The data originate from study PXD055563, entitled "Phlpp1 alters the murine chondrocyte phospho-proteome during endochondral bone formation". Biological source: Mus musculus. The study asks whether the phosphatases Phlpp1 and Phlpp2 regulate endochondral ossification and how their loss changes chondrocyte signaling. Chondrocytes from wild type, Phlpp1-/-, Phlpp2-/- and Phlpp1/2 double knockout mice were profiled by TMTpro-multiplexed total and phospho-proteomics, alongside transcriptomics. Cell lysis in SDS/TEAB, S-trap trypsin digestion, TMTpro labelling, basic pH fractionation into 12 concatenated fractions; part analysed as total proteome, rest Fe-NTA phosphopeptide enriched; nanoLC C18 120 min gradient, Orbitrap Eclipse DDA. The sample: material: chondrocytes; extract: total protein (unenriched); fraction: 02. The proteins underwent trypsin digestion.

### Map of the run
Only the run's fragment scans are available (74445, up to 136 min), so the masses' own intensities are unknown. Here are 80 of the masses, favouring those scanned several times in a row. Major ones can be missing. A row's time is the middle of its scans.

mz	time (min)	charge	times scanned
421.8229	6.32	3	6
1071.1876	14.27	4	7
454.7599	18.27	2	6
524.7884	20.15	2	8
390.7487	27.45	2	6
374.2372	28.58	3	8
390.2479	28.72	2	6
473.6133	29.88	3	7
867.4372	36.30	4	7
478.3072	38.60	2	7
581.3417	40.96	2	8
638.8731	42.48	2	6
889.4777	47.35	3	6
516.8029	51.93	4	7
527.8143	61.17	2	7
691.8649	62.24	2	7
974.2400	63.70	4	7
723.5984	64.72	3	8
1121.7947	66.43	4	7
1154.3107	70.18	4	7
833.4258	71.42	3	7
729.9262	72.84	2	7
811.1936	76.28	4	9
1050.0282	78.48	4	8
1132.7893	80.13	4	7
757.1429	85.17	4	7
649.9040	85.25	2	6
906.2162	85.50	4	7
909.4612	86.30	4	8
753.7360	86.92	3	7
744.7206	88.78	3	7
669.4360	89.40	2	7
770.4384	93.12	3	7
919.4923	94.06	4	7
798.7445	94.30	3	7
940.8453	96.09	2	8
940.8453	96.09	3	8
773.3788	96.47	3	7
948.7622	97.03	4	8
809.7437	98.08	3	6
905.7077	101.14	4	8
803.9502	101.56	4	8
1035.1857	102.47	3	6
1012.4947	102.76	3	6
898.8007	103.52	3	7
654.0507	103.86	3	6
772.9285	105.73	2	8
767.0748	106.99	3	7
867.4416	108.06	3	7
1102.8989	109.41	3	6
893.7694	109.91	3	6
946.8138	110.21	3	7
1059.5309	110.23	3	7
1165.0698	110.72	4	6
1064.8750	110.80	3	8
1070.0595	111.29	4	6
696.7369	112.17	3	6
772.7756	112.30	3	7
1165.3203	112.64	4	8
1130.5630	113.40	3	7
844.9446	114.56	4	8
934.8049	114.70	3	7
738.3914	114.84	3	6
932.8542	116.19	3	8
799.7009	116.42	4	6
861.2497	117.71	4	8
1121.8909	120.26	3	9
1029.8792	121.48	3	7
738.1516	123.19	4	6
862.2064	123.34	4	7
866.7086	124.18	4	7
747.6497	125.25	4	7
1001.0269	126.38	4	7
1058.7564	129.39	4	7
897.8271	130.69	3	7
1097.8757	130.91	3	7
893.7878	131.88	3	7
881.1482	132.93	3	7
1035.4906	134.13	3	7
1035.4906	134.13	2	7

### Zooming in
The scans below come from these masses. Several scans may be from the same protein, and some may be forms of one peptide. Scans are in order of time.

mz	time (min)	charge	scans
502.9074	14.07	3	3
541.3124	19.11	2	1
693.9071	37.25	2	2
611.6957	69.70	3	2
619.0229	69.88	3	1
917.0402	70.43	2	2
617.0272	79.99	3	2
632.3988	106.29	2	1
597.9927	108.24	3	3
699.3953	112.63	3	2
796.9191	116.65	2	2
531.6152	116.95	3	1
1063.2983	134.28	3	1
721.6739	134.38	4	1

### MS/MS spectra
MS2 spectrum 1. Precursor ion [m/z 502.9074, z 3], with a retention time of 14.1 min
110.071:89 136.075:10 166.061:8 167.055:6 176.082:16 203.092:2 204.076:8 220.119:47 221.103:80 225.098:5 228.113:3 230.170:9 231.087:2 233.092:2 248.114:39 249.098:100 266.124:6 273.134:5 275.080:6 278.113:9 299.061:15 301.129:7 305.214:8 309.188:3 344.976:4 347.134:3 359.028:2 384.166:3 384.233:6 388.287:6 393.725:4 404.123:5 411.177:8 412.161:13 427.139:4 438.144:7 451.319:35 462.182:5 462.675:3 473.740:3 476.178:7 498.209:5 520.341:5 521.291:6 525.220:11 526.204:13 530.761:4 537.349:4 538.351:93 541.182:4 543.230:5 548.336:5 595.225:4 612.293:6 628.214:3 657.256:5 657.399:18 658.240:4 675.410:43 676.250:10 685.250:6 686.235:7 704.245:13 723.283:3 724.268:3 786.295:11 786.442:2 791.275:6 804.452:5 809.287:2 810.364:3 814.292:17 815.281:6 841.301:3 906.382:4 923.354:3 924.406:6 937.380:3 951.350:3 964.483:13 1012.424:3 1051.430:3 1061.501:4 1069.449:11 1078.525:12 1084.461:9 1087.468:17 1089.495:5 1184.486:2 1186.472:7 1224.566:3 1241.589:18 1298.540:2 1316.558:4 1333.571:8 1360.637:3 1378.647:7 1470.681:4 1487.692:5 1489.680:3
Best match: QHYNC[+57.0215]EHSK[+304.2071]
Estimated probability: 99%
From: Serpin H1 (Serpinh1, P19324)
Ion assignments:
| m/z | ion |
|---|---|
| 110.071 | Imm-H |
| 136.075 | Imm-Y |
| 225.098 | int. HS |
| 248.114 | b2-H2O |
| 249.098 | b2-NH3 |
| 266.124 | b2 |
| 273.134 | int. HY-CO |
| 275.080 | int. NC[+57.0215] |
| 278.113 | int. YN |
| 301.129 | int. HY |
| 305.214 | cleaved tag |
| 393.725 | y4-H2O²⁺ |
| 404.123 | int. NC[+57.0215]E |
| 411.177 | b3-H2O |
| 412.161 | b3-NH3 |
| 427.139 | int. C[+57.0215]EH |
| 438.144 | int. YNC[+57.0215] |
| 451.319 | y1 |
| 473.740 | y5-H2O²⁺ |
| 476.178 | b7-H2O²⁺ |
| 520.341 | y2-H2O |
| 525.220 | b4-H2O |
| 526.204 | b4-NH3 |
| 530.761 | y6-H2O²⁺ |
| 538.351 | y2 |
| 541.182 | int. NC[+57.0215]EH |
| 543.230 | b4 |
| 612.293 | y7-H2O²⁺ |
| 657.399 | y3-H2O |
| 675.410 | y3 |
| 685.250 | b5-H2O |
| 686.235 | b5-NH3 |
| 786.442 | y4-H2O |
| 804.452 | y4 |
| 814.292 | b6-H2O |
| 815.281 | b6-NH3 |
| 951.350 | b7-H2O |
| 964.483 | y5 |
| 1061.501 | y6-NH3 |
| 1078.525 | y6 |
| 1224.566 | y7-NH3 |
| 1241.589 | y7 |
| 1360.637 | y8-H2O |
| 1378.647 | y8 |

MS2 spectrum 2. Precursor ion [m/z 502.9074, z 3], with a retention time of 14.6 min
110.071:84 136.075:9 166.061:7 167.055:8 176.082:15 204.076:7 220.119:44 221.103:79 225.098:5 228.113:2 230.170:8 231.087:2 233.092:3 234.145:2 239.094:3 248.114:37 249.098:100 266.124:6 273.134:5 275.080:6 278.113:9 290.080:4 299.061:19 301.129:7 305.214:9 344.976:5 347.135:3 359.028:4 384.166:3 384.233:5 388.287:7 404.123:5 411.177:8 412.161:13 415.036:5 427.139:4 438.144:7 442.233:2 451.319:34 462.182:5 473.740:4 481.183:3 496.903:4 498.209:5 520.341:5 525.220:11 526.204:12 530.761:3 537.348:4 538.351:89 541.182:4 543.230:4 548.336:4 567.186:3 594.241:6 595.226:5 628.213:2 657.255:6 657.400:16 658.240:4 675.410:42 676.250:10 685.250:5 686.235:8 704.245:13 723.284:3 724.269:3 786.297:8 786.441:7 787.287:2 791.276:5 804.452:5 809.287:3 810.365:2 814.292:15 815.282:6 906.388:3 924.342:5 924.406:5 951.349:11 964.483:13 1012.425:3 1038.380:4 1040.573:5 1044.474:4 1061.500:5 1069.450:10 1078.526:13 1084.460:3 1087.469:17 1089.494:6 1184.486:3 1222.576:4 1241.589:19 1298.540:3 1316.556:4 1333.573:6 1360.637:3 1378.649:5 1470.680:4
The same precursor as scan 1. The peaks in common include scan 1's y1, y2, y3, y4, y5, y6, y7 and y8.
Best match: QHYNC[+57.0215]EHSK[+304.2071]
Estimated probability: 99%
From: Serpin H1 (Serpinh1, P19324)
Ion assignments:
| m/z | ion |
|---|---|
| 110.071 | Imm-H |
| 136.075 | Imm-Y |
| 225.098 | int. HS |
| 248.114 | b2-H2O |
| 249.098 | b2-NH3 |
| 266.124 | b2 |
| 273.134 | int. HY-CO |
| 275.080 | int. NC[+57.0215] |
| 278.113 | int. YN |
| 290.080 | int. C[+57.0215]E |
| 301.129 | int. HY |
| 305.214 | cleaved tag |
| 404.123 | int. NC[+57.0215]E |
| 411.177 | b3-H2O |
| 412.161 | b3-NH3 |
| 427.139 | int. C[+57.0215]EH |
| 438.144 | int. YNC[+57.0215] |
| 451.319 | y1 |
| 473.740 | y5-H2O²⁺ |
| 496.903 | p-H2O³⁺ |
| 520.341 | y2-H2O |
| 525.220 | b4-H2O |
| 526.204 | b4-NH3 |
| 530.761 | y6-H2O²⁺ |
| 538.351 | y2 |
| 541.182 | int. NC[+57.0215]EH |
| 543.230 | b4 |
| 567.186 | int. YNC[+57.0215]E |
| 657.400 | y3-H2O |
| 675.410 | y3 |
| 685.250 | b5-H2O |
| 686.235 | b5-NH3 |
| 786.441 | y4-H2O |
| 804.452 | y4 |
| 814.292 | b6-H2O |
| 815.282 | b6-NH3 |
| 951.349 | b7-H2O |
| 964.483 | y5 |
| 1038.380 | b8-H2O |
| 1061.500 | y6-NH3 |
| 1078.526 | y6 |
| 1241.589 | y7 |
| 1360.637 | y8-H2O |
| 1378.649 | y8 |

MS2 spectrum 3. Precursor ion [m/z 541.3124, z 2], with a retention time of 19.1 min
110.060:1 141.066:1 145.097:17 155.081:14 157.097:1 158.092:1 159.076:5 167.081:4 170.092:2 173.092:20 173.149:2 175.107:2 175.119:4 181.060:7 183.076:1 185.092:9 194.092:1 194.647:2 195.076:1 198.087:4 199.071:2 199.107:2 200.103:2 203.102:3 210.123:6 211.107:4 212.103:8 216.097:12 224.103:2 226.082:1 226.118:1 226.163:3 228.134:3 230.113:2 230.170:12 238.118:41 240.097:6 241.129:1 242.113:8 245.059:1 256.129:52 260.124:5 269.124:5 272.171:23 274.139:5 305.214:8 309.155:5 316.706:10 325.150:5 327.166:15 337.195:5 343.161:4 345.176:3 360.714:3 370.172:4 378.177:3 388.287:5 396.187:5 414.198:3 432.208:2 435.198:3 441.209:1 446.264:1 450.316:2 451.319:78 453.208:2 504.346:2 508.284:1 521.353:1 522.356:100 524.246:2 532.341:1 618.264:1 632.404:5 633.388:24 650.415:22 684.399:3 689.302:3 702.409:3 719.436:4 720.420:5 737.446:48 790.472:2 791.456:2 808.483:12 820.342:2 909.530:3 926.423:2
Best match: ATTASQAK[+304.2071]
Estimated probability: 99%
From: Serpin H1 (Serpinh1, P19324)
Ion assignments:
| m/z | ion |
|---|---|
| 141.066 | int. AS-H2O |
| 145.097 | a2 |
| 155.081 | b2-H2O |
| 159.076 | int. AS |
| 173.092 | b2 |
| 175.107 | int. TT-CO |
| 185.092 | int. TT-H2O |
| 198.087 | int. SQ-H2O |
| 200.103 | int. QA |
| 203.102 | int. TT |
| 216.097 | int. SQ |
| 242.113 | int. TAS-H2O |
| 256.129 | b3-H2O |
| 260.124 | int. TAS |
| 274.139 | b3 |
| 305.214 | cleaved tag |
| 327.166 | b4-H2O |
| 345.176 | b4 |
| 360.714 | y4-NH3²⁺ |
| 414.198 | b5-H2O |
| 432.208 | b5 |
| 446.264 | y6-H2O²⁺ |
| 451.319 | y1 |
| 504.346 | y2-H2O |
| 522.356 | y2 |
| 632.404 | y3-H2O |
| 633.388 | y3-NH3 |
| 650.415 | y3 |
| 719.436 | y4-H2O |
| 720.420 | y4-NH3 |
| 737.446 | y4 |
| 790.472 | y5-H2O |
| 791.456 | y5-NH3 |
| 808.483 | y5 |
| 909.530 | y6 |

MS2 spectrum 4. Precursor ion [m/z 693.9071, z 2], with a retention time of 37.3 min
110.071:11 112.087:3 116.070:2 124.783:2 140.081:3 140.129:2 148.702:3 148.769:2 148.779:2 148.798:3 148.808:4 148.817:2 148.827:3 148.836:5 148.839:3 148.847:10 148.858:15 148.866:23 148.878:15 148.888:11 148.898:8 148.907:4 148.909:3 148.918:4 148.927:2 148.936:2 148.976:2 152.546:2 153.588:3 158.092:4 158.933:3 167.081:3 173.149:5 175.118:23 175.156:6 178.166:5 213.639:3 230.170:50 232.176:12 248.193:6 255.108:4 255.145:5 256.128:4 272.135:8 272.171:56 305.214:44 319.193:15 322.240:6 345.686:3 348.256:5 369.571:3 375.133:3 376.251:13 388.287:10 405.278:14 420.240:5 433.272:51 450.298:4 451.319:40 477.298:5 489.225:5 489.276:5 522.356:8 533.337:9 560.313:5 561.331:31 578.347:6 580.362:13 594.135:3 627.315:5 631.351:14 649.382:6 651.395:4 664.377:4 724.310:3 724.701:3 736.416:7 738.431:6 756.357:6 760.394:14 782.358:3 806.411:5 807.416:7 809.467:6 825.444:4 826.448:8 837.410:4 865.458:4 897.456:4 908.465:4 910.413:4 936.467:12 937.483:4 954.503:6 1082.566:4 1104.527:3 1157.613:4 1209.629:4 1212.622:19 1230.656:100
Best match: [+304.2071]-ATTASQ[+0.9840]AK[+304.2071]
Estimated probability: 90%
From: Serpin H1 (Serpinh1, P19324)
Ion assignments:
| m/z | ion |
|---|---|
| 305.214 | cleaved tag |
| 348.256 | a1 |
| 376.251 | b1 |
| 451.319 | y1 |
| 477.298 | b2 |
| 522.356 | y2 |
| 578.347 | b3 |
| 649.382 | b4 |
| 651.395 | y3 |
| 736.416 | b5 |
| 738.431 | y4 |
| 809.467 | y5 |
| 865.458 | b6 |

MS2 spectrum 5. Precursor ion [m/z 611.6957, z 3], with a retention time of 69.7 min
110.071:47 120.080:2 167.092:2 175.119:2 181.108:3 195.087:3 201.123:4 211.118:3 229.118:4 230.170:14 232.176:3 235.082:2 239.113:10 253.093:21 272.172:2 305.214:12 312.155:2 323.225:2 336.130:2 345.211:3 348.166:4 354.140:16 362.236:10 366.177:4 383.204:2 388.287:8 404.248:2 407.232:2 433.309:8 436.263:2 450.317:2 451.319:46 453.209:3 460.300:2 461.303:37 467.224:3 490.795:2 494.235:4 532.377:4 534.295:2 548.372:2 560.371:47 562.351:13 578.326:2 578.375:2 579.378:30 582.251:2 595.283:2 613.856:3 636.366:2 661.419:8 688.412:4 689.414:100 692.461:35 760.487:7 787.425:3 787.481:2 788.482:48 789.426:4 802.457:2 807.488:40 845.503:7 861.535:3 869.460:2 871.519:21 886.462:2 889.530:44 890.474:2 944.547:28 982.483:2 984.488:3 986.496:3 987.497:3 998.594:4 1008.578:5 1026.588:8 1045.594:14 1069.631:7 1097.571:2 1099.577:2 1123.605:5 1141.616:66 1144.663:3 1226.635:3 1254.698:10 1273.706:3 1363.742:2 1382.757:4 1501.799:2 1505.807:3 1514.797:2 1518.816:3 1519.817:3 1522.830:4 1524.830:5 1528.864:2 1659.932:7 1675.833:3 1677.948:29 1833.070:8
Best match: [+304.2071]-GVVEVTHDLQK[+304.2071]
Estimated probability: 99%
From: Serpin H1 (Serpinh1, P19324)
Ion assignments:
| m/z | ion |
|---|---|
| 110.071 | Imm-H |
| 201.123 | int. VT |
| 211.118 | int. TH-CO |
| 229.118 | int. VE |
| 239.113 | int. TH |
| 253.093 | int. HD |
| 305.214 | cleaved tag |
| 336.130 | int. THD-H2O |
| 354.140 | int. THD |
| 362.236 | b1 |
| 366.177 | int. HDL |
| 404.248 | y4²⁺ |
| 433.309 | a2 |
| 451.319 | y1 |
| 453.209 | int. VTHD |
| 461.303 | b2 |
| 467.224 | int. EVTH |
| 494.235 | int. HDLQ |
| 532.377 | a3 |
| 560.371 | b3 |
| 562.351 | y2-NH3 |
| 579.378 | y2 |
| 661.419 | a4 |
| 689.414 | b4 |
| 692.461 | y3 |
| 760.487 | a5 |
| 788.482 | b5 |
| 807.488 | y4 |
| 861.535 | a6 |
| 871.519 | b6-H2O |
| 889.530 | b6 |
| 944.547 | y5 |
| 998.594 | a7 |
| 1008.578 | b7-H2O |
| 1026.588 | b7 |
| 1045.594 | y6 |
| 1123.605 | b8-H2O |
| 1141.616 | b8 |
| 1144.663 | y7 |
| 1254.698 | b9 |
| 1273.706 | y8 |
| 1382.757 | b10 |
| 1833.070 | p |

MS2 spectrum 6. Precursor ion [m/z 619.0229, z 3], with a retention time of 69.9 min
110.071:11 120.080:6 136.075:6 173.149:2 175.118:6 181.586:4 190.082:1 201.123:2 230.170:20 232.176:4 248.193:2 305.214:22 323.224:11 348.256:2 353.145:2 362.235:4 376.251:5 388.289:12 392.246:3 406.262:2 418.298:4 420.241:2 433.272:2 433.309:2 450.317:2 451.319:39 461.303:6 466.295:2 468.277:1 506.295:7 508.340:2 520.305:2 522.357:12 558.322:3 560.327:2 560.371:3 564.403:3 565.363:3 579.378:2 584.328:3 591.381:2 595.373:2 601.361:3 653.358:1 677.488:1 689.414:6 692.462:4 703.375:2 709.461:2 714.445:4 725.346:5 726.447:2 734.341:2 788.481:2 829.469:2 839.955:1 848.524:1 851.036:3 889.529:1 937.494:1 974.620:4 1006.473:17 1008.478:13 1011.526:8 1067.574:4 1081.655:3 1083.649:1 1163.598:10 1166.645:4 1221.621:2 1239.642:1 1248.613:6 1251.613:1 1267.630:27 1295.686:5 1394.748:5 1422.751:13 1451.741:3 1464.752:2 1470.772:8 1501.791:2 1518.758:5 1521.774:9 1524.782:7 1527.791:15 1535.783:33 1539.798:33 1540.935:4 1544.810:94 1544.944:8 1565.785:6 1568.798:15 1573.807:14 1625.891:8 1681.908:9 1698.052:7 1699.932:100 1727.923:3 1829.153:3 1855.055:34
Best match: [+304.2071]-GVVEVTHDLQK[+304.2071] plus a sodium ion in place of a proton (+21.982 Da), site not determined
Estimated probability: 40%
From: Serpin H1 (Serpinh1, P19324), if the peptide is right
Ion assignments:
| m/z | ion |
|---|---|
| 110.071 | Imm-H |
| 305.214 | cleaved tag |
| 362.235 | b1 |
| 433.309 | a2 |
| 451.319 | y1 |
| 461.303 | b2 |
| 560.371 | b3 |
| 579.378 | y2 |
| 689.414 | b4 |
| 692.462 | y3 |
| 788.481 | b5 |
| 829.469 | y4 |
| 889.529 | b6 |
| 1067.574 | y6 |
| 1163.598 | b8 |
| 1166.645 | y7 |
| 1295.686 | y8 |
| 1394.748 | y9 |
| 1855.055 | p |

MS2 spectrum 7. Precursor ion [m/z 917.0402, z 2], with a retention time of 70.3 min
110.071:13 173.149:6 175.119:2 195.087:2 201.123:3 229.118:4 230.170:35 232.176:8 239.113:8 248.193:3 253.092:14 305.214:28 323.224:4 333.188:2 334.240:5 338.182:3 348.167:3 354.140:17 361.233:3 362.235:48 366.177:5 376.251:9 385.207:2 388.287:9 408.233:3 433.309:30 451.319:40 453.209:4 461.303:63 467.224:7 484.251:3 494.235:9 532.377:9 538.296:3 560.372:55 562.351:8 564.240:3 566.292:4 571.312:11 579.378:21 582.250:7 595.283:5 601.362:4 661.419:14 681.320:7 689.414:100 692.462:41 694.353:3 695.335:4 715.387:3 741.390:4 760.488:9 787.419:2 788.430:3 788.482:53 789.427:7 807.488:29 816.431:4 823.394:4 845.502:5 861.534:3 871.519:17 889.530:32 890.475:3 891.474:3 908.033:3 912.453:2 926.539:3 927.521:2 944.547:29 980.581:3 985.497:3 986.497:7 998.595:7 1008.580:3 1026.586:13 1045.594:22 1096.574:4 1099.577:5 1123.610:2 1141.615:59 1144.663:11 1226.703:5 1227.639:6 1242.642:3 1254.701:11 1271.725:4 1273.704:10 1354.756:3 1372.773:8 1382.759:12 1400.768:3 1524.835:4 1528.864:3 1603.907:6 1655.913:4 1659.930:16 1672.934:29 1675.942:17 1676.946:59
The same neutral mass as scan 5, at another charge. Recurring here: scan 5's y1, y2, y3, y4, y5, y6, y7 and y8.
Best match: [+304.2071]-GVVEVTHDLQK[+304.2071]
Estimated probability: 99%
From: Serpin H1 (Serpinh1, P19324)
Ion assignments:
| m/z | ion |
|---|---|
| 110.071 | Imm-H |
| 201.123 | int. VT |
| 229.118 | int. VE |
| 239.113 | int. TH |
| 253.092 | int. HD |
| 305.214 | cleaved tag |
| 334.240 | a1 |
| 338.182 | int. VTH |
| 354.140 | int. THD |
| 362.235 | b1 |
| 366.177 | int. HDL |
| 433.309 | a2 |
| 451.319 | y1 |
| 453.209 | int. VTHD |
| 461.303 | b2 |
| 467.224 | int. EVTH |
| 494.235 | int. HDLQ |
| 532.377 | a3 |
| 560.372 | b3 |
| 562.351 | y2-NH3 |
| 571.312 | b8²⁺ |
| 579.378 | y2 |
| 661.419 | a4 |
| 689.414 | b4 |
| 692.462 | y3 |
| 760.488 | a5 |
| 788.482 | b5 |
| 807.488 | y4 |
| 861.534 | a6 |
| 871.519 | b6-H2O |
| 889.530 | b6 |
| 908.033 | p-H2O²⁺ |
| 926.539 | y5-H2O |
| 927.521 | y5-NH3 |
| 944.547 | y5 |
| 998.595 | a7 |
| 1008.580 | b7-H2O |
| 1026.586 | b7 |
| 1045.594 | y6 |
| 1123.610 | b8-H2O |
| 1141.615 | b8 |
| 1144.663 | y7 |
| 1226.703 | a9 |
| 1254.701 | b9 |
| 1273.704 | y8 |
| 1354.756 | y9-H2O |
| 1372.773 | y9 |
| 1382.759 | b10 |

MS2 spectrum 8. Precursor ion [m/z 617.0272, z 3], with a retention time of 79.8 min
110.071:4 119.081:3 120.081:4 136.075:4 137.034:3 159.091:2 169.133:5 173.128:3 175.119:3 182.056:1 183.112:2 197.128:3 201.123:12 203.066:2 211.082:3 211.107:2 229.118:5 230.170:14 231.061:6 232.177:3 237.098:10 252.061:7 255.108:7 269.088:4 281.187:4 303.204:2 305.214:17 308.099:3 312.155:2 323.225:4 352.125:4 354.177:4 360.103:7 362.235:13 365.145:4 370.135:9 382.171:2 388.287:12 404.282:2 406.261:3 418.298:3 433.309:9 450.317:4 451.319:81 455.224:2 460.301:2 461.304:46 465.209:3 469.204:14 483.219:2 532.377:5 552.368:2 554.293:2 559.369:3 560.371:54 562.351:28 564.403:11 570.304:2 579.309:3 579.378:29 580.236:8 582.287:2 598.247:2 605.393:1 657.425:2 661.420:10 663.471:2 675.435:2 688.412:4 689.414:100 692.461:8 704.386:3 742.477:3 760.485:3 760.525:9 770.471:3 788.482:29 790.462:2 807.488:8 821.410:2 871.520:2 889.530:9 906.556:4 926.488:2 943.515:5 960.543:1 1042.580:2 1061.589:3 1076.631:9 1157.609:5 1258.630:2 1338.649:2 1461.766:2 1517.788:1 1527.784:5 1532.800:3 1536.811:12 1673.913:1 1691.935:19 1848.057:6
Relative to scan 7, this peptide measures about 15.99 Da heavier. The peaks in common include scan 7's b3, b4, b5, b6, y1, y2, y3 and y4. Shifted by that mass, divided by the ion's charge: scan 7's b7 to 1042.580, b8 to 1157.609, b8²⁺ to 579.309, y5 to 960.543, y6 to 1061.589.
Best match: [+304.2071]-GVVEVTH[+15.9949]DLQK[+304.2071]
Estimated probability: 90%
From: Serpin H1 (Serpinh1, P19324)
Ion assignments:
| m/z | ion |
|---|---|
| 110.071 | Imm-H |
| 173.128 | int. VT-CO |
| 183.112 | int. VT-H2O |
| 201.123 | int. VT |
| 211.107 | int. VE-H2O |
| 229.118 | int. VE |
| 237.098 | int. TH[+15.9949]-H2O |
| 255.108 | int. TH[+15.9949] |
| 269.088 | int. H[+15.9949]D |
| 305.214 | cleaved tag |
| 352.125 | int. TH[+15.9949]D-H2O |
| 354.177 | int. VTH[+15.9949] |
| 362.235 | b1 |
| 370.135 | int. TH[+15.9949]D |
| 382.171 | int. H[+15.9949]DL |
| 433.309 | a2 |
| 451.319 | y1 |
| 461.304 | b2 |
| 469.204 | int. VTH[+15.9949]D |
| 483.219 | int. EVTH[+15.9949] |
| 532.377 | a3 |
| 560.371 | b3 |
| 562.351 | y2-NH3 |
| 570.304 | b8-H2O²⁺ |
| 579.309 | b8²⁺ |
| 579.378 | y2 |
| 661.420 | a4 |
| 675.435 | y3-NH3 |
| 689.414 | b4 |
| 692.461 | y3 |
| 760.485 | a5 |
| 770.471 | b5-H2O |
| 788.482 | b5 |
| 790.462 | y4-NH3 |
| 807.488 | y4 |
| 871.520 | b6-H2O |
| 889.530 | b6 |
| 943.515 | y5-NH3 |
| 960.543 | y5 |
| 1042.580 | b7 |
| 1061.589 | y6 |
| 1157.609 | b8 |

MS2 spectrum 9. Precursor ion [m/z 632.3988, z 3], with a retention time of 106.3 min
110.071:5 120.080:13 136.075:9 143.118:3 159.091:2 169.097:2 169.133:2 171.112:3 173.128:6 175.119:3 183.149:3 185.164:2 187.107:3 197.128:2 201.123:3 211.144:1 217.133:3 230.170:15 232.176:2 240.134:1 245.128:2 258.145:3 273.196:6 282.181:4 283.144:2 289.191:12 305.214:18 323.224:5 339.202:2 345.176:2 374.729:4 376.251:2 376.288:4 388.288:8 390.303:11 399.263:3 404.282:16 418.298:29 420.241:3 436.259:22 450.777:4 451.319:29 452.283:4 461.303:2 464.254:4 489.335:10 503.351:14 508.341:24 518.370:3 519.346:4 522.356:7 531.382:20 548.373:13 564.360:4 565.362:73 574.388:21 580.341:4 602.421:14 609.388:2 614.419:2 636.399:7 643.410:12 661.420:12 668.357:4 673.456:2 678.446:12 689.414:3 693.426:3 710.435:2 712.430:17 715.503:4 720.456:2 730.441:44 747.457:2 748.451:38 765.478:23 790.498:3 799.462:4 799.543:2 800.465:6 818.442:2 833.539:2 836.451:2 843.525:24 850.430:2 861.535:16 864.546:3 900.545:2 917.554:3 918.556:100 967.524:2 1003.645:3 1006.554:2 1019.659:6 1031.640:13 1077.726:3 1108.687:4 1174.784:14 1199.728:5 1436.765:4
Best match: [+304.2071]-VVASSLGLVSLGGK[+304.2071]
Estimated probability: 99%
From: Serpin H1 (Serpinh1, P19324)
Ion assignments:
| m/z | ion |
|---|---|
| 143.118 | int. VA-CO |
| 169.097 | int. VS-H2O |
| 171.112 | int. VA |
| 173.128 | int. SL-CO |
| 187.107 | int. VS |
| 201.123 | int. SL |
| 240.134 | int. VAS-H2O |
| 258.145 | int. VAS |
| 305.214 | cleaved tag |
| 345.176 | int. VASS |
| 374.729 | y5-NH3²⁺ |
| 376.288 | a1 |
| 404.282 | b1 |
| 451.319 | y1 |
| 503.351 | b2 |
| 508.341 | y2 |
| 565.362 | y3 |
| 574.388 | b3 |
| 643.410 | b4-H2O |
| 661.420 | b4 |
| 678.446 | y4 |
| 720.456 | a5 |
| 730.441 | b5-H2O |
| 748.451 | b5 |
| 765.478 | y5 |
| 833.539 | a6 |
| 843.525 | b6-H2O |
| 861.535 | b6 |
| 864.546 | y6 |
| 900.545 | b7-H2O |
| 918.556 | b7 |
| 1003.645 | a8 |
| 1031.640 | b8 |
| 1199.728 | b10-H2O |

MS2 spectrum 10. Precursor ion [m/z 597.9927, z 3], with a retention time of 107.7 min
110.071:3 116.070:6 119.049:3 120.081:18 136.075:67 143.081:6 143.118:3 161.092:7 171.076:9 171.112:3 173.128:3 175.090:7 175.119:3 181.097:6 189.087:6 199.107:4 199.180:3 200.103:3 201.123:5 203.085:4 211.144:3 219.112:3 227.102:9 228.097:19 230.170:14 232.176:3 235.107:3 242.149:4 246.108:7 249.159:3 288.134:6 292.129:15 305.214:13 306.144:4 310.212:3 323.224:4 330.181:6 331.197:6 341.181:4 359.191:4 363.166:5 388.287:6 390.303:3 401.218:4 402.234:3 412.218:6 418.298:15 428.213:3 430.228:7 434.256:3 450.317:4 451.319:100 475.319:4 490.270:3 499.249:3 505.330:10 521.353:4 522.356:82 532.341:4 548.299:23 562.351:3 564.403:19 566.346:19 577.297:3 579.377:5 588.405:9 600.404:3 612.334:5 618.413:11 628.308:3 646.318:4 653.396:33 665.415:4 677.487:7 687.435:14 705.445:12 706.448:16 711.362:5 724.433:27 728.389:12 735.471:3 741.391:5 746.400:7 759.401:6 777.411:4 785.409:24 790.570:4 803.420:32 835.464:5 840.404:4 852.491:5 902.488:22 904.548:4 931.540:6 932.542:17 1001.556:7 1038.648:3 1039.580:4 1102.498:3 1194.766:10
Best match: STGLAFSLYQAMAK[+304.2071]
Estimated probability: 99%
From: Serpin H1 (Serpinh1, P19324)
Ion assignments:
| m/z | ion |
|---|---|
| 120.081 | Imm-F |
| 136.075 | Imm-Y |
| 143.118 | int. GL-CO |
| 161.092 | a2 |
| 171.076 | b2-H2O |
| 171.112 | int. GL |
| 173.128 | int. SL-CO |
| 175.090 | int. AM-CO |
| 189.087 | b2 |
| 200.103 | int. QA |
| 201.123 | int. SL |
| 203.085 | int. AM |
| 219.112 | int. AF |
| 228.097 | b3-H2O |
| 235.107 | int. FS |
| 242.149 | int. GLA |
| 246.108 | b3 |
| 288.134 | int. AFS-H2O |
| 292.129 | int. YQ |
| 305.214 | cleaved tag |
| 306.144 | int. AFS |
| 331.197 | a4 |
| 341.181 | b4-H2O |
| 359.191 | b4 |
| 363.166 | int. YQA |
| 402.234 | a5 |
| 412.218 | b5-H2O |
| 430.228 | b5 |
| 451.319 | y1 |
| 505.330 | y2-NH3 |
| 522.356 | y2 |
| 577.297 | b6 |
| 646.318 | b7-H2O |
| 653.396 | y3 |
| 724.433 | y4 |
| 759.401 | b8-H2O |
| 777.411 | b8 |
| 835.464 | y5-NH3 |
| 852.491 | y5 |

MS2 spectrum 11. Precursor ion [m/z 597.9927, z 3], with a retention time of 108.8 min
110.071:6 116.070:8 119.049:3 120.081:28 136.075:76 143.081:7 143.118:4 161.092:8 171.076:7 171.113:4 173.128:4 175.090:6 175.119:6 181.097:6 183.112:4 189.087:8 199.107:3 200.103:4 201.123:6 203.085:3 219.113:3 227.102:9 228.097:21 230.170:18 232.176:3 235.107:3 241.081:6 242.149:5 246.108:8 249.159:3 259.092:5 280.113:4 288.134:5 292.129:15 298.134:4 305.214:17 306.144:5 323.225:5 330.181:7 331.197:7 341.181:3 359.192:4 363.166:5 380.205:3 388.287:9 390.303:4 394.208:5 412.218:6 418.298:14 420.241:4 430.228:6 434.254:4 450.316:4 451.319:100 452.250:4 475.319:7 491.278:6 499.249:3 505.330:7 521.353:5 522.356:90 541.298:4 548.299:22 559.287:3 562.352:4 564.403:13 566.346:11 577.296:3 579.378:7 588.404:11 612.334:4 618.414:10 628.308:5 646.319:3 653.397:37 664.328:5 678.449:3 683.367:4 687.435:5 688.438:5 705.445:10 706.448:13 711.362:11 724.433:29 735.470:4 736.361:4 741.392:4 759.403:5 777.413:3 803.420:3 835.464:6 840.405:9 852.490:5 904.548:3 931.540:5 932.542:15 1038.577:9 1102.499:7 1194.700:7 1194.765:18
Same precursor as scan 10. Shared peaks include scan 10's b5, b6, b8, y1, y2, y3, y4 and y5.
Best match: STGLAFSLYQAMAK[+304.2071]
Estimated probability: 99%
From: Serpin H1 (Serpinh1, P19324)
Ion assignments:
| m/z | ion |
|---|---|
| 120.081 | Imm-F |
| 136.075 | Imm-Y |
| 143.118 | int. GL-CO |
| 161.092 | a2 |
| 171.076 | b2-H2O |
| 171.113 | int. GL |
| 173.128 | int. SL-CO |
| 175.090 | int. AM-CO |
| 183.112 | int. SL-H2O |
| 189.087 | b2 |
| 200.103 | int. QA |
| 201.123 | int. SL |
| 203.085 | int. AM |
| 219.113 | int. AF |
| 228.097 | b3-H2O |
| 235.107 | int. FS |
| 242.149 | int. GLA |
| 246.108 | b3 |
| 288.134 | int. AFS-H2O |
| 292.129 | int. YQ |
| 305.214 | cleaved tag |
| 306.144 | int. AFS |
| 331.197 | a4 |
| 341.181 | b4-H2O |
| 359.192 | b4 |
| 363.166 | int. YQA |
| 412.218 | b5-H2O |
| 430.228 | b5 |
| 451.319 | y1 |
| 505.330 | y2-NH3 |
| 522.356 | y2 |
| 559.287 | b6-H2O |
| 577.296 | b6 |
| 646.319 | b7-H2O |
| 653.397 | y3 |
| 664.328 | b7 |
| 724.433 | y4 |
| 759.403 | b8-H2O |
| 777.413 | b8 |
| 835.464 | y5-NH3 |
| 852.490 | y5 |

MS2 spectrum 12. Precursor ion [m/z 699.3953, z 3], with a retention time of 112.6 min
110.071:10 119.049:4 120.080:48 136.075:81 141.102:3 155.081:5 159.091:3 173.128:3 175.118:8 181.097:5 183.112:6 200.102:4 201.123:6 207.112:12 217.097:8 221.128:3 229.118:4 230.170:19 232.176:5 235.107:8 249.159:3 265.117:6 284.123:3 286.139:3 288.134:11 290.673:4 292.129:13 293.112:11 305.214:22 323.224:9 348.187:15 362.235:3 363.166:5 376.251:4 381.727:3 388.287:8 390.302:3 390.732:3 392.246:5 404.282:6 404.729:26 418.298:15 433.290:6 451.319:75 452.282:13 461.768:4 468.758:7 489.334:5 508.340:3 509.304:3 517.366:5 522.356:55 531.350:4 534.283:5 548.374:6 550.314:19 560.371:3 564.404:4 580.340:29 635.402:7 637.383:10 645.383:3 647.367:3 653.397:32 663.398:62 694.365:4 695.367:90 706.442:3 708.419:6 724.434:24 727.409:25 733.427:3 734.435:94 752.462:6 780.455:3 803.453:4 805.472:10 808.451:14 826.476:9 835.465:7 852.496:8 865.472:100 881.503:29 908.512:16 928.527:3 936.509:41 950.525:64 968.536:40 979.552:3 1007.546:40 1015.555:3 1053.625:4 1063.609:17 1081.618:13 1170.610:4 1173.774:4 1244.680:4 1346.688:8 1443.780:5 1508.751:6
Relative to scan 10, this peptide measures about 304.21 Da heavier. Recurring here: that scan's y1, y2, y3, y4 and y5. Moved by the same mass: that scan's b3 to 550.314, b4 to 663.398, b5 to 734.435, b6 to 881.503, b8 to 1081.618.
Best match: [+304.2071]-STGLAFSLYQAMAK[+304.2071]
Estimated probability: 99%
From: Serpin H1 (Serpinh1, P19324)
Ion assignments:
| m/z | ion |
|---|---|
| 120.080 | Imm-F |
| 136.075 | Imm-Y |
| 173.128 | int. SL-CO |
| 183.112 | int. SL-H2O |
| 200.102 | int. QA |
| 201.123 | int. SL |
| 207.112 | int. FS-CO |
| 217.097 | int. FS-H2O |
| 235.107 | int. FS |
| 292.129 | int. YQ |
| 305.214 | cleaved tag |
| 363.166 | int. YQA |
| 392.246 | b1 |
| 451.319 | y1 |
| 522.356 | y2 |
| 550.314 | b3 |
| 635.402 | a4 |
| 645.383 | b4-H2O |
| 653.397 | y3 |
| 663.398 | b4 |
| 706.442 | a5 |
| 724.434 | y4 |
| 734.435 | b5 |
| 835.465 | y5-NH3 |
| 852.496 | y5 |
| 881.503 | b6 |
| 950.525 | b7-H2O |
| 968.536 | b7 |
| 1015.555 | y6 |
| 1053.625 | a8 |
| 1063.609 | b8-H2O |
| 1081.618 | b8 |
| 1244.680 | b9 |
| 1443.780 | b11 |

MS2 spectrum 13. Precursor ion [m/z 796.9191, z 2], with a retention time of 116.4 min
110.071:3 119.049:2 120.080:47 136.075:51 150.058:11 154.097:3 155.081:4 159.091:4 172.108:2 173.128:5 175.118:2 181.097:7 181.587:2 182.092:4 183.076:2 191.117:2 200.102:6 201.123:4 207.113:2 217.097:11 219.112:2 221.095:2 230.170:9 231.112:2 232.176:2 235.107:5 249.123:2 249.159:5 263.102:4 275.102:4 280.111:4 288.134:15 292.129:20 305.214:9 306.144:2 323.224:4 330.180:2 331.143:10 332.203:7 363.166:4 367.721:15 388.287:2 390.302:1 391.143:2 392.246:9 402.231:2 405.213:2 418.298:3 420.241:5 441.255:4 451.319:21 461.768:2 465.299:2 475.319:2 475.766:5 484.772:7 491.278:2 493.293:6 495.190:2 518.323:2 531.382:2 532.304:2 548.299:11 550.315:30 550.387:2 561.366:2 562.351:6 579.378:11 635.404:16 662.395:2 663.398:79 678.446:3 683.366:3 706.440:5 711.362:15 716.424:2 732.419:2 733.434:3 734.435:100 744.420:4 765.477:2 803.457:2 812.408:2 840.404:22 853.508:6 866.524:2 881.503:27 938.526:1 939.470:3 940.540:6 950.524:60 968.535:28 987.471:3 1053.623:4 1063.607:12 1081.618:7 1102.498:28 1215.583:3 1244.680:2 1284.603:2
Relative to scan 12, this peptide measures about 503.34 Da lighter. The peaks in common include that scan's b1, b3, b4, b5, b6, b7, b8 and b9. Shifted by that mass: scan 12's y3 to 150.058 (y1 here), y4 to 221.095 (y2 here).
Best match: [+304.2071]-STGLAFSLYQAM
Estimated probability: 99%
From: Serpin H1 (Serpinh1, P19324)
Ion assignments:
| m/z | ion |
|---|---|
| 120.080 | Imm-F |
| 136.075 | Imm-Y |
| 150.058 | y1 |
| 172.108 | int. QA-CO |
| 173.128 | int. SL-CO |
| 191.117 | int. AF-CO |
| 200.102 | int. QA |
| 201.123 | int. SL |
| 207.113 | int. FS-CO |
| 217.097 | int. FS-H2O |
| 219.112 | int. AF |
| 221.095 | y2 |
| 235.107 | int. FS |
| 288.134 | int. AFS-H2O |
| 292.129 | int. YQ |
| 305.214 | cleaved tag |
| 306.144 | int. AFS |
| 331.143 | y3-H2O |
| 363.166 | int. YQA |
| 392.246 | b1 |
| 405.213 | int. LYQ |
| 465.299 | a2 |
| 493.293 | b2 |
| 495.190 | y4-NH3 |
| 532.304 | b3-H2O |
| 550.315 | b3 |
| 635.404 | a4 |
| 663.398 | b4 |
| 706.440 | a5 |
| 716.424 | b5-H2O |
| 734.435 | b5 |
| 853.508 | a6 |
| 881.503 | b6 |
| 940.540 | a7 |
| 950.524 | b7-H2O |
| 968.535 | b7 |
| 1053.623 | a8 |
| 1063.607 | b8-H2O |
| 1081.618 | b8 |
| 1244.680 | b9 |

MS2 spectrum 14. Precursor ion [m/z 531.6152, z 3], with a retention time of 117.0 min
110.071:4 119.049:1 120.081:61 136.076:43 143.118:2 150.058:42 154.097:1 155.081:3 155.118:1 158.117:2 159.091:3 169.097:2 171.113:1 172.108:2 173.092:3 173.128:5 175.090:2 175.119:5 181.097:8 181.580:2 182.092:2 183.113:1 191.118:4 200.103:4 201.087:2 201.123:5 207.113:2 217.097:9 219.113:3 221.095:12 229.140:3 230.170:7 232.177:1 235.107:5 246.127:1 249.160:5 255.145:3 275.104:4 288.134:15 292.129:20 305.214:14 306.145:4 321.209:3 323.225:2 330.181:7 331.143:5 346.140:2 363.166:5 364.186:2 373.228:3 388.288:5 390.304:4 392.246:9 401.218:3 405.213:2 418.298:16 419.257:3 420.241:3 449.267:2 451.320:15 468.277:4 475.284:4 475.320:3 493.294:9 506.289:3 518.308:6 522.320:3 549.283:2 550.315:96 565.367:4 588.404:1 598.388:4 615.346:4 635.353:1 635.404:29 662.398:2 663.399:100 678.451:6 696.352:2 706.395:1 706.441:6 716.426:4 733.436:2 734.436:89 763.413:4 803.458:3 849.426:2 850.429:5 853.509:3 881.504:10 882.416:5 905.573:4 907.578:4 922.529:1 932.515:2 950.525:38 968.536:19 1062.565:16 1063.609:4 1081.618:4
Same neutral mass as scan 13, at another charge. Shared peaks include scan 13's b3, b4, b5, b6, b7, b8, y1 and y2.
Best match: [+304.2071]-STGLAFSLYQAM
Estimated probability: 99%
From: Serpin H1 (Serpinh1, P19324)
Ion assignments:
| m/z | ion |
|---|---|
| 120.081 | Imm-F |
| 136.076 | Imm-Y |
| 143.118 | int. GL-CO |
| 150.058 | y1 |
| 171.113 | int. GL |
| 172.108 | int. QA-CO |
| 173.128 | int. SL-CO |
| 183.113 | int. SL-H2O |
| 191.118 | int. AF-CO |
| 200.103 | int. QA |
| 201.123 | int. SL |
| 207.113 | int. FS-CO |
| 217.097 | int. FS-H2O |
| 219.113 | int. AF |
| 221.095 | y2 |
| 235.107 | int. FS |
| 288.134 | int. AFS-H2O |
| 292.129 | int. YQ |
| 305.214 | cleaved tag |
| 306.145 | int. AFS |
| 331.143 | y3-H2O |
| 363.166 | int. YQA |
| 364.186 | int. SLY |
| 392.246 | b1 |
| 405.213 | int. LYQ |
| 475.284 | b2-H2O |
| 493.294 | b2 |
| 522.320 | a3 |
| 550.315 | b3 |
| 635.404 | a4 |
| 663.399 | b4 |
| 706.441 | a5 |
| 716.426 | b5-H2O |
| 734.436 | b5 |
| 853.509 | a6 |
| 881.504 | b6 |
| 950.525 | b7-H2O |
| 968.536 | b7 |
| 1063.609 | b8-H2O |
| 1081.618 | b8 |

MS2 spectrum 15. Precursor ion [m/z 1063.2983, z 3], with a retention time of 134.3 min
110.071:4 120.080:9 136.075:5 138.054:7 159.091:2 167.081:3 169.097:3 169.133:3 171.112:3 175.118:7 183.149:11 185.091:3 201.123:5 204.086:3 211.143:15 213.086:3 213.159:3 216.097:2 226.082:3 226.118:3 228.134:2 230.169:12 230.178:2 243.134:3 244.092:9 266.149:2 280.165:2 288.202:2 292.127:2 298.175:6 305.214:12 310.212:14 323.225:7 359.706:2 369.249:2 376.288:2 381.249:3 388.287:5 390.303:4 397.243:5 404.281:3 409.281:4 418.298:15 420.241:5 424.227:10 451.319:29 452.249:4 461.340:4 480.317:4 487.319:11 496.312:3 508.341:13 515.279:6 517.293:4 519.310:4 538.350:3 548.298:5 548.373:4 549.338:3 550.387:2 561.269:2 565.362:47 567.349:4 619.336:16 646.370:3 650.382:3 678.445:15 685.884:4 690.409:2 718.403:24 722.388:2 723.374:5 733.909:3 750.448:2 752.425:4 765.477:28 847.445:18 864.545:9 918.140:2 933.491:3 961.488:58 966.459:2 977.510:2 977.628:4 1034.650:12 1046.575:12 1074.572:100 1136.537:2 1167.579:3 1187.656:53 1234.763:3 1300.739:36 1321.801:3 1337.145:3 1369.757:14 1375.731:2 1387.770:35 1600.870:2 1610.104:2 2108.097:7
Compared with scan 9, the neutral mass is about 1292.70 Da heavier. Shared peaks include scan 9's y1, y2, y3, y4, y5 and y6.
Best match: [+304.2071]-DQAVENILLSPLVVASSLGLVSLGGK[+304.2071]
Estimated probability: 99%
From: Serpin H1 (Serpinh1, P19324)
Ion assignments:
| m/z | ion |
|---|---|
| 167.081 | int. SP-H2O |
| 171.112 | int. AV |
| 183.149 | int. PL-CO |
| 185.091 | int. SP |
| 201.123 | int. LS |
| 211.143 | int. PL |
| 213.159 | int. LV |
| 216.097 | int. EN-CO |
| 226.082 | int. EN-H2O |
| 228.134 | int. NI |
| 244.092 | int. EN |
| 280.165 | int. LSP-H2O |
| 298.175 | int. LSP |
| 305.214 | cleaved tag |
| 310.212 | int. PLV |
| 397.243 | int. SPLV |
| 409.281 | int. PLVV |
| 420.241 | b1 |
| 451.319 | y1 |
| 480.317 | y7-H2O²⁺ |
| 508.341 | y2 |
| 548.298 | b2 |
| 565.362 | y3 |
| 567.349 | int. PLVVAS |
| 619.336 | b3 |
| 678.445 | y4 |
| 690.409 | a4 |
| 718.403 | b4 |
| 765.477 | y5 |
| 847.445 | b5 |
| 864.545 | y6 |
| 933.491 | a6 |
| 961.488 | b6 |
| 977.628 | y7 |
| 1034.650 | y8 |
| 1046.575 | a7 |
| 1074.572 | b7 |
| 1187.656 | b8 |
| 1234.763 | y10 |
| 1300.739 | b9 |
| 1321.801 | y11 |
| 1369.757 | b10-H2O |
| 1387.770 | b10 |

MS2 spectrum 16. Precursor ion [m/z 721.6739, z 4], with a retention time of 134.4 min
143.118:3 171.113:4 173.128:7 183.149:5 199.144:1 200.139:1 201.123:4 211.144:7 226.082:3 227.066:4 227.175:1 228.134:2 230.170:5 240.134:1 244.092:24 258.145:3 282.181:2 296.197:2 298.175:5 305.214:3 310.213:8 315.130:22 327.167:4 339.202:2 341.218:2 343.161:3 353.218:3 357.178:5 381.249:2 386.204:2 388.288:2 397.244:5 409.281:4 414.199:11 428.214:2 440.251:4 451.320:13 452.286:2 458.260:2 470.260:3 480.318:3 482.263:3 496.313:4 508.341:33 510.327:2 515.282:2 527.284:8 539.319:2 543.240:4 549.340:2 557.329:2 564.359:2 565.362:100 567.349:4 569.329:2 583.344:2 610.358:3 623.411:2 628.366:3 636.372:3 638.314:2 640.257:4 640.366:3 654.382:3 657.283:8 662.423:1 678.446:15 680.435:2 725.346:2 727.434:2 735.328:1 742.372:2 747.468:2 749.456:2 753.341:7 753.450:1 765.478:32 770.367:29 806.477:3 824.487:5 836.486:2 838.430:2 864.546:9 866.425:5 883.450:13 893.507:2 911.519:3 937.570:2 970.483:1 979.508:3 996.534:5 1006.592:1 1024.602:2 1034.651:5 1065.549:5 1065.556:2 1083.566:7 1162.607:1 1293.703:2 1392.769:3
Relative to scan 15, the neutral mass is about 304.21 Da lighter. Shared peaks include scan 15's y1, y2, y3, y4, y5, y6 and y8. Shifted by that mass: that scan's b2 to 244.092, b3 to 315.130, b4 to 414.199, b5 to 543.240, b6 to 657.283.
Best match: DQAVENILLSPLVVASSLGLVSLGGK[+304.2071]
Estimated probability: 99%
From: Serpin H1 (Serpinh1, P19324)
Ion assignments:
| m/z | ion |
|---|---|
| 143.118 | int. AV-CO |
| 171.113 | int. AV |
| 173.128 | int. LS-CO |
| 183.149 | int. PL-CO |
| 199.144 | int. VV |
| 200.139 | int. NI-CO |
| 201.123 | int. LS |
| 211.144 | int. PL |
| 226.082 | b2-H2O |
| 227.066 | b2-NH3 |
| 227.175 | int. IL |
| 228.134 | int. NI |
| 240.134 | int. VAS-H2O |
| 244.092 | b2 |
| 258.145 | int. VAS |
| 298.175 | int. LSP |
| 305.214 | cleaved tag |
| 310.213 | int. PLV |
| 315.130 | b3 |
| 341.218 | int. NIL |
| 343.161 | int. VEN |
| 357.178 | int. ENI |
| 386.204 | a4 |
| 397.244 | int. SPLV |
| 409.281 | int. PLVV |
| 414.199 | b4 |
| 428.214 | int. QAVE |
| 451.320 | y1 |
| 470.260 | int. ENIL |
| 480.318 | y7-H2O²⁺ |
| 508.341 | y2 |
| 543.240 | b5 |
| 565.362 | y3 |
| 567.349 | int. PLVVAS |
| 640.257 | b6-NH3 |
| 657.283 | b6 |
| 678.446 | y4 |
| 742.372 | a7 |
| 747.468 | y5-H2O |
| 753.341 | b7-NH3 |
| 765.478 | y5 |
| 770.367 | b7 |
| 864.546 | y6 |
| 866.425 | b8-NH3 |
| 883.450 | b8 |
| 979.508 | b9-NH3 |
| 996.534 | b9 |
| 1034.651 | y8 |
| 1065.556 | b10-H2O |
| 1083.566 | b10 |
| 1162.607 | b11-H2O |
| 1293.703 | b12 |
| 1392.769 | b13 |

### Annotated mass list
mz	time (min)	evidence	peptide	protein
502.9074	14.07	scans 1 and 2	QHYNC[+57.0215]EHSK[+304.2071]	Serpinh1
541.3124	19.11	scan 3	ATTASQAK[+304.2071]	Serpinh1
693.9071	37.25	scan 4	[+304.2071]-ATTASQ[+0.9840]AK[+304.2071]	Serpinh1
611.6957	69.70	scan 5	[+304.2071]-GVVEVTHDLQK[+304.2071]	Serpinh1
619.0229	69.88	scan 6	[+304.2071]-GVVEVTHDLQK[+304.2071] + a sodium ion in place of a proton (+21.982 Da) (site open) (only a guess)	Serpinh1, if the peptide is right
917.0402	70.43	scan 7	[+304.2071]-GVVEVTHDLQK[+304.2071]	Serpinh1
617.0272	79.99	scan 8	[+304.2071]-GVVEVTH[+15.9949]DLQK[+304.2071]	Serpinh1
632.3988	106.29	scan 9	[+304.2071]-VVASSLGLVSLGGK[+304.2071]	Serpinh1
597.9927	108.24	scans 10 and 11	STGLAFSLYQAMAK[+304.2071]	Serpinh1
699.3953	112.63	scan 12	[+304.2071]-STGLAFSLYQAMAK[+304.2071]	Serpinh1
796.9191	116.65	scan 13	[+304.2071]-STGLAFSLYQAM	Serpinh1
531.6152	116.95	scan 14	[+304.2071]-STGLAFSLYQAM	Serpinh1
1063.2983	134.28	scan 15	[+304.2071]-DQAVENILLSPLVVASSLGLVSLGGK[+304.2071]	Serpinh1
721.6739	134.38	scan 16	DQAVENILLSPLVVASSLGLVSLGGK[+304.2071]	Serpinh1

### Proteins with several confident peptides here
- Scans 1, 2, 3, 4, 5, 7, 8, 9, 10, 11, 12, 13, 14, 15 and 16: 7 peptides of Serpin H1 (Serpinh1, P19324). These scans cover residues 46-93, 151-159 and 308-318 of its 417 residues. Scan 6 may belong here too.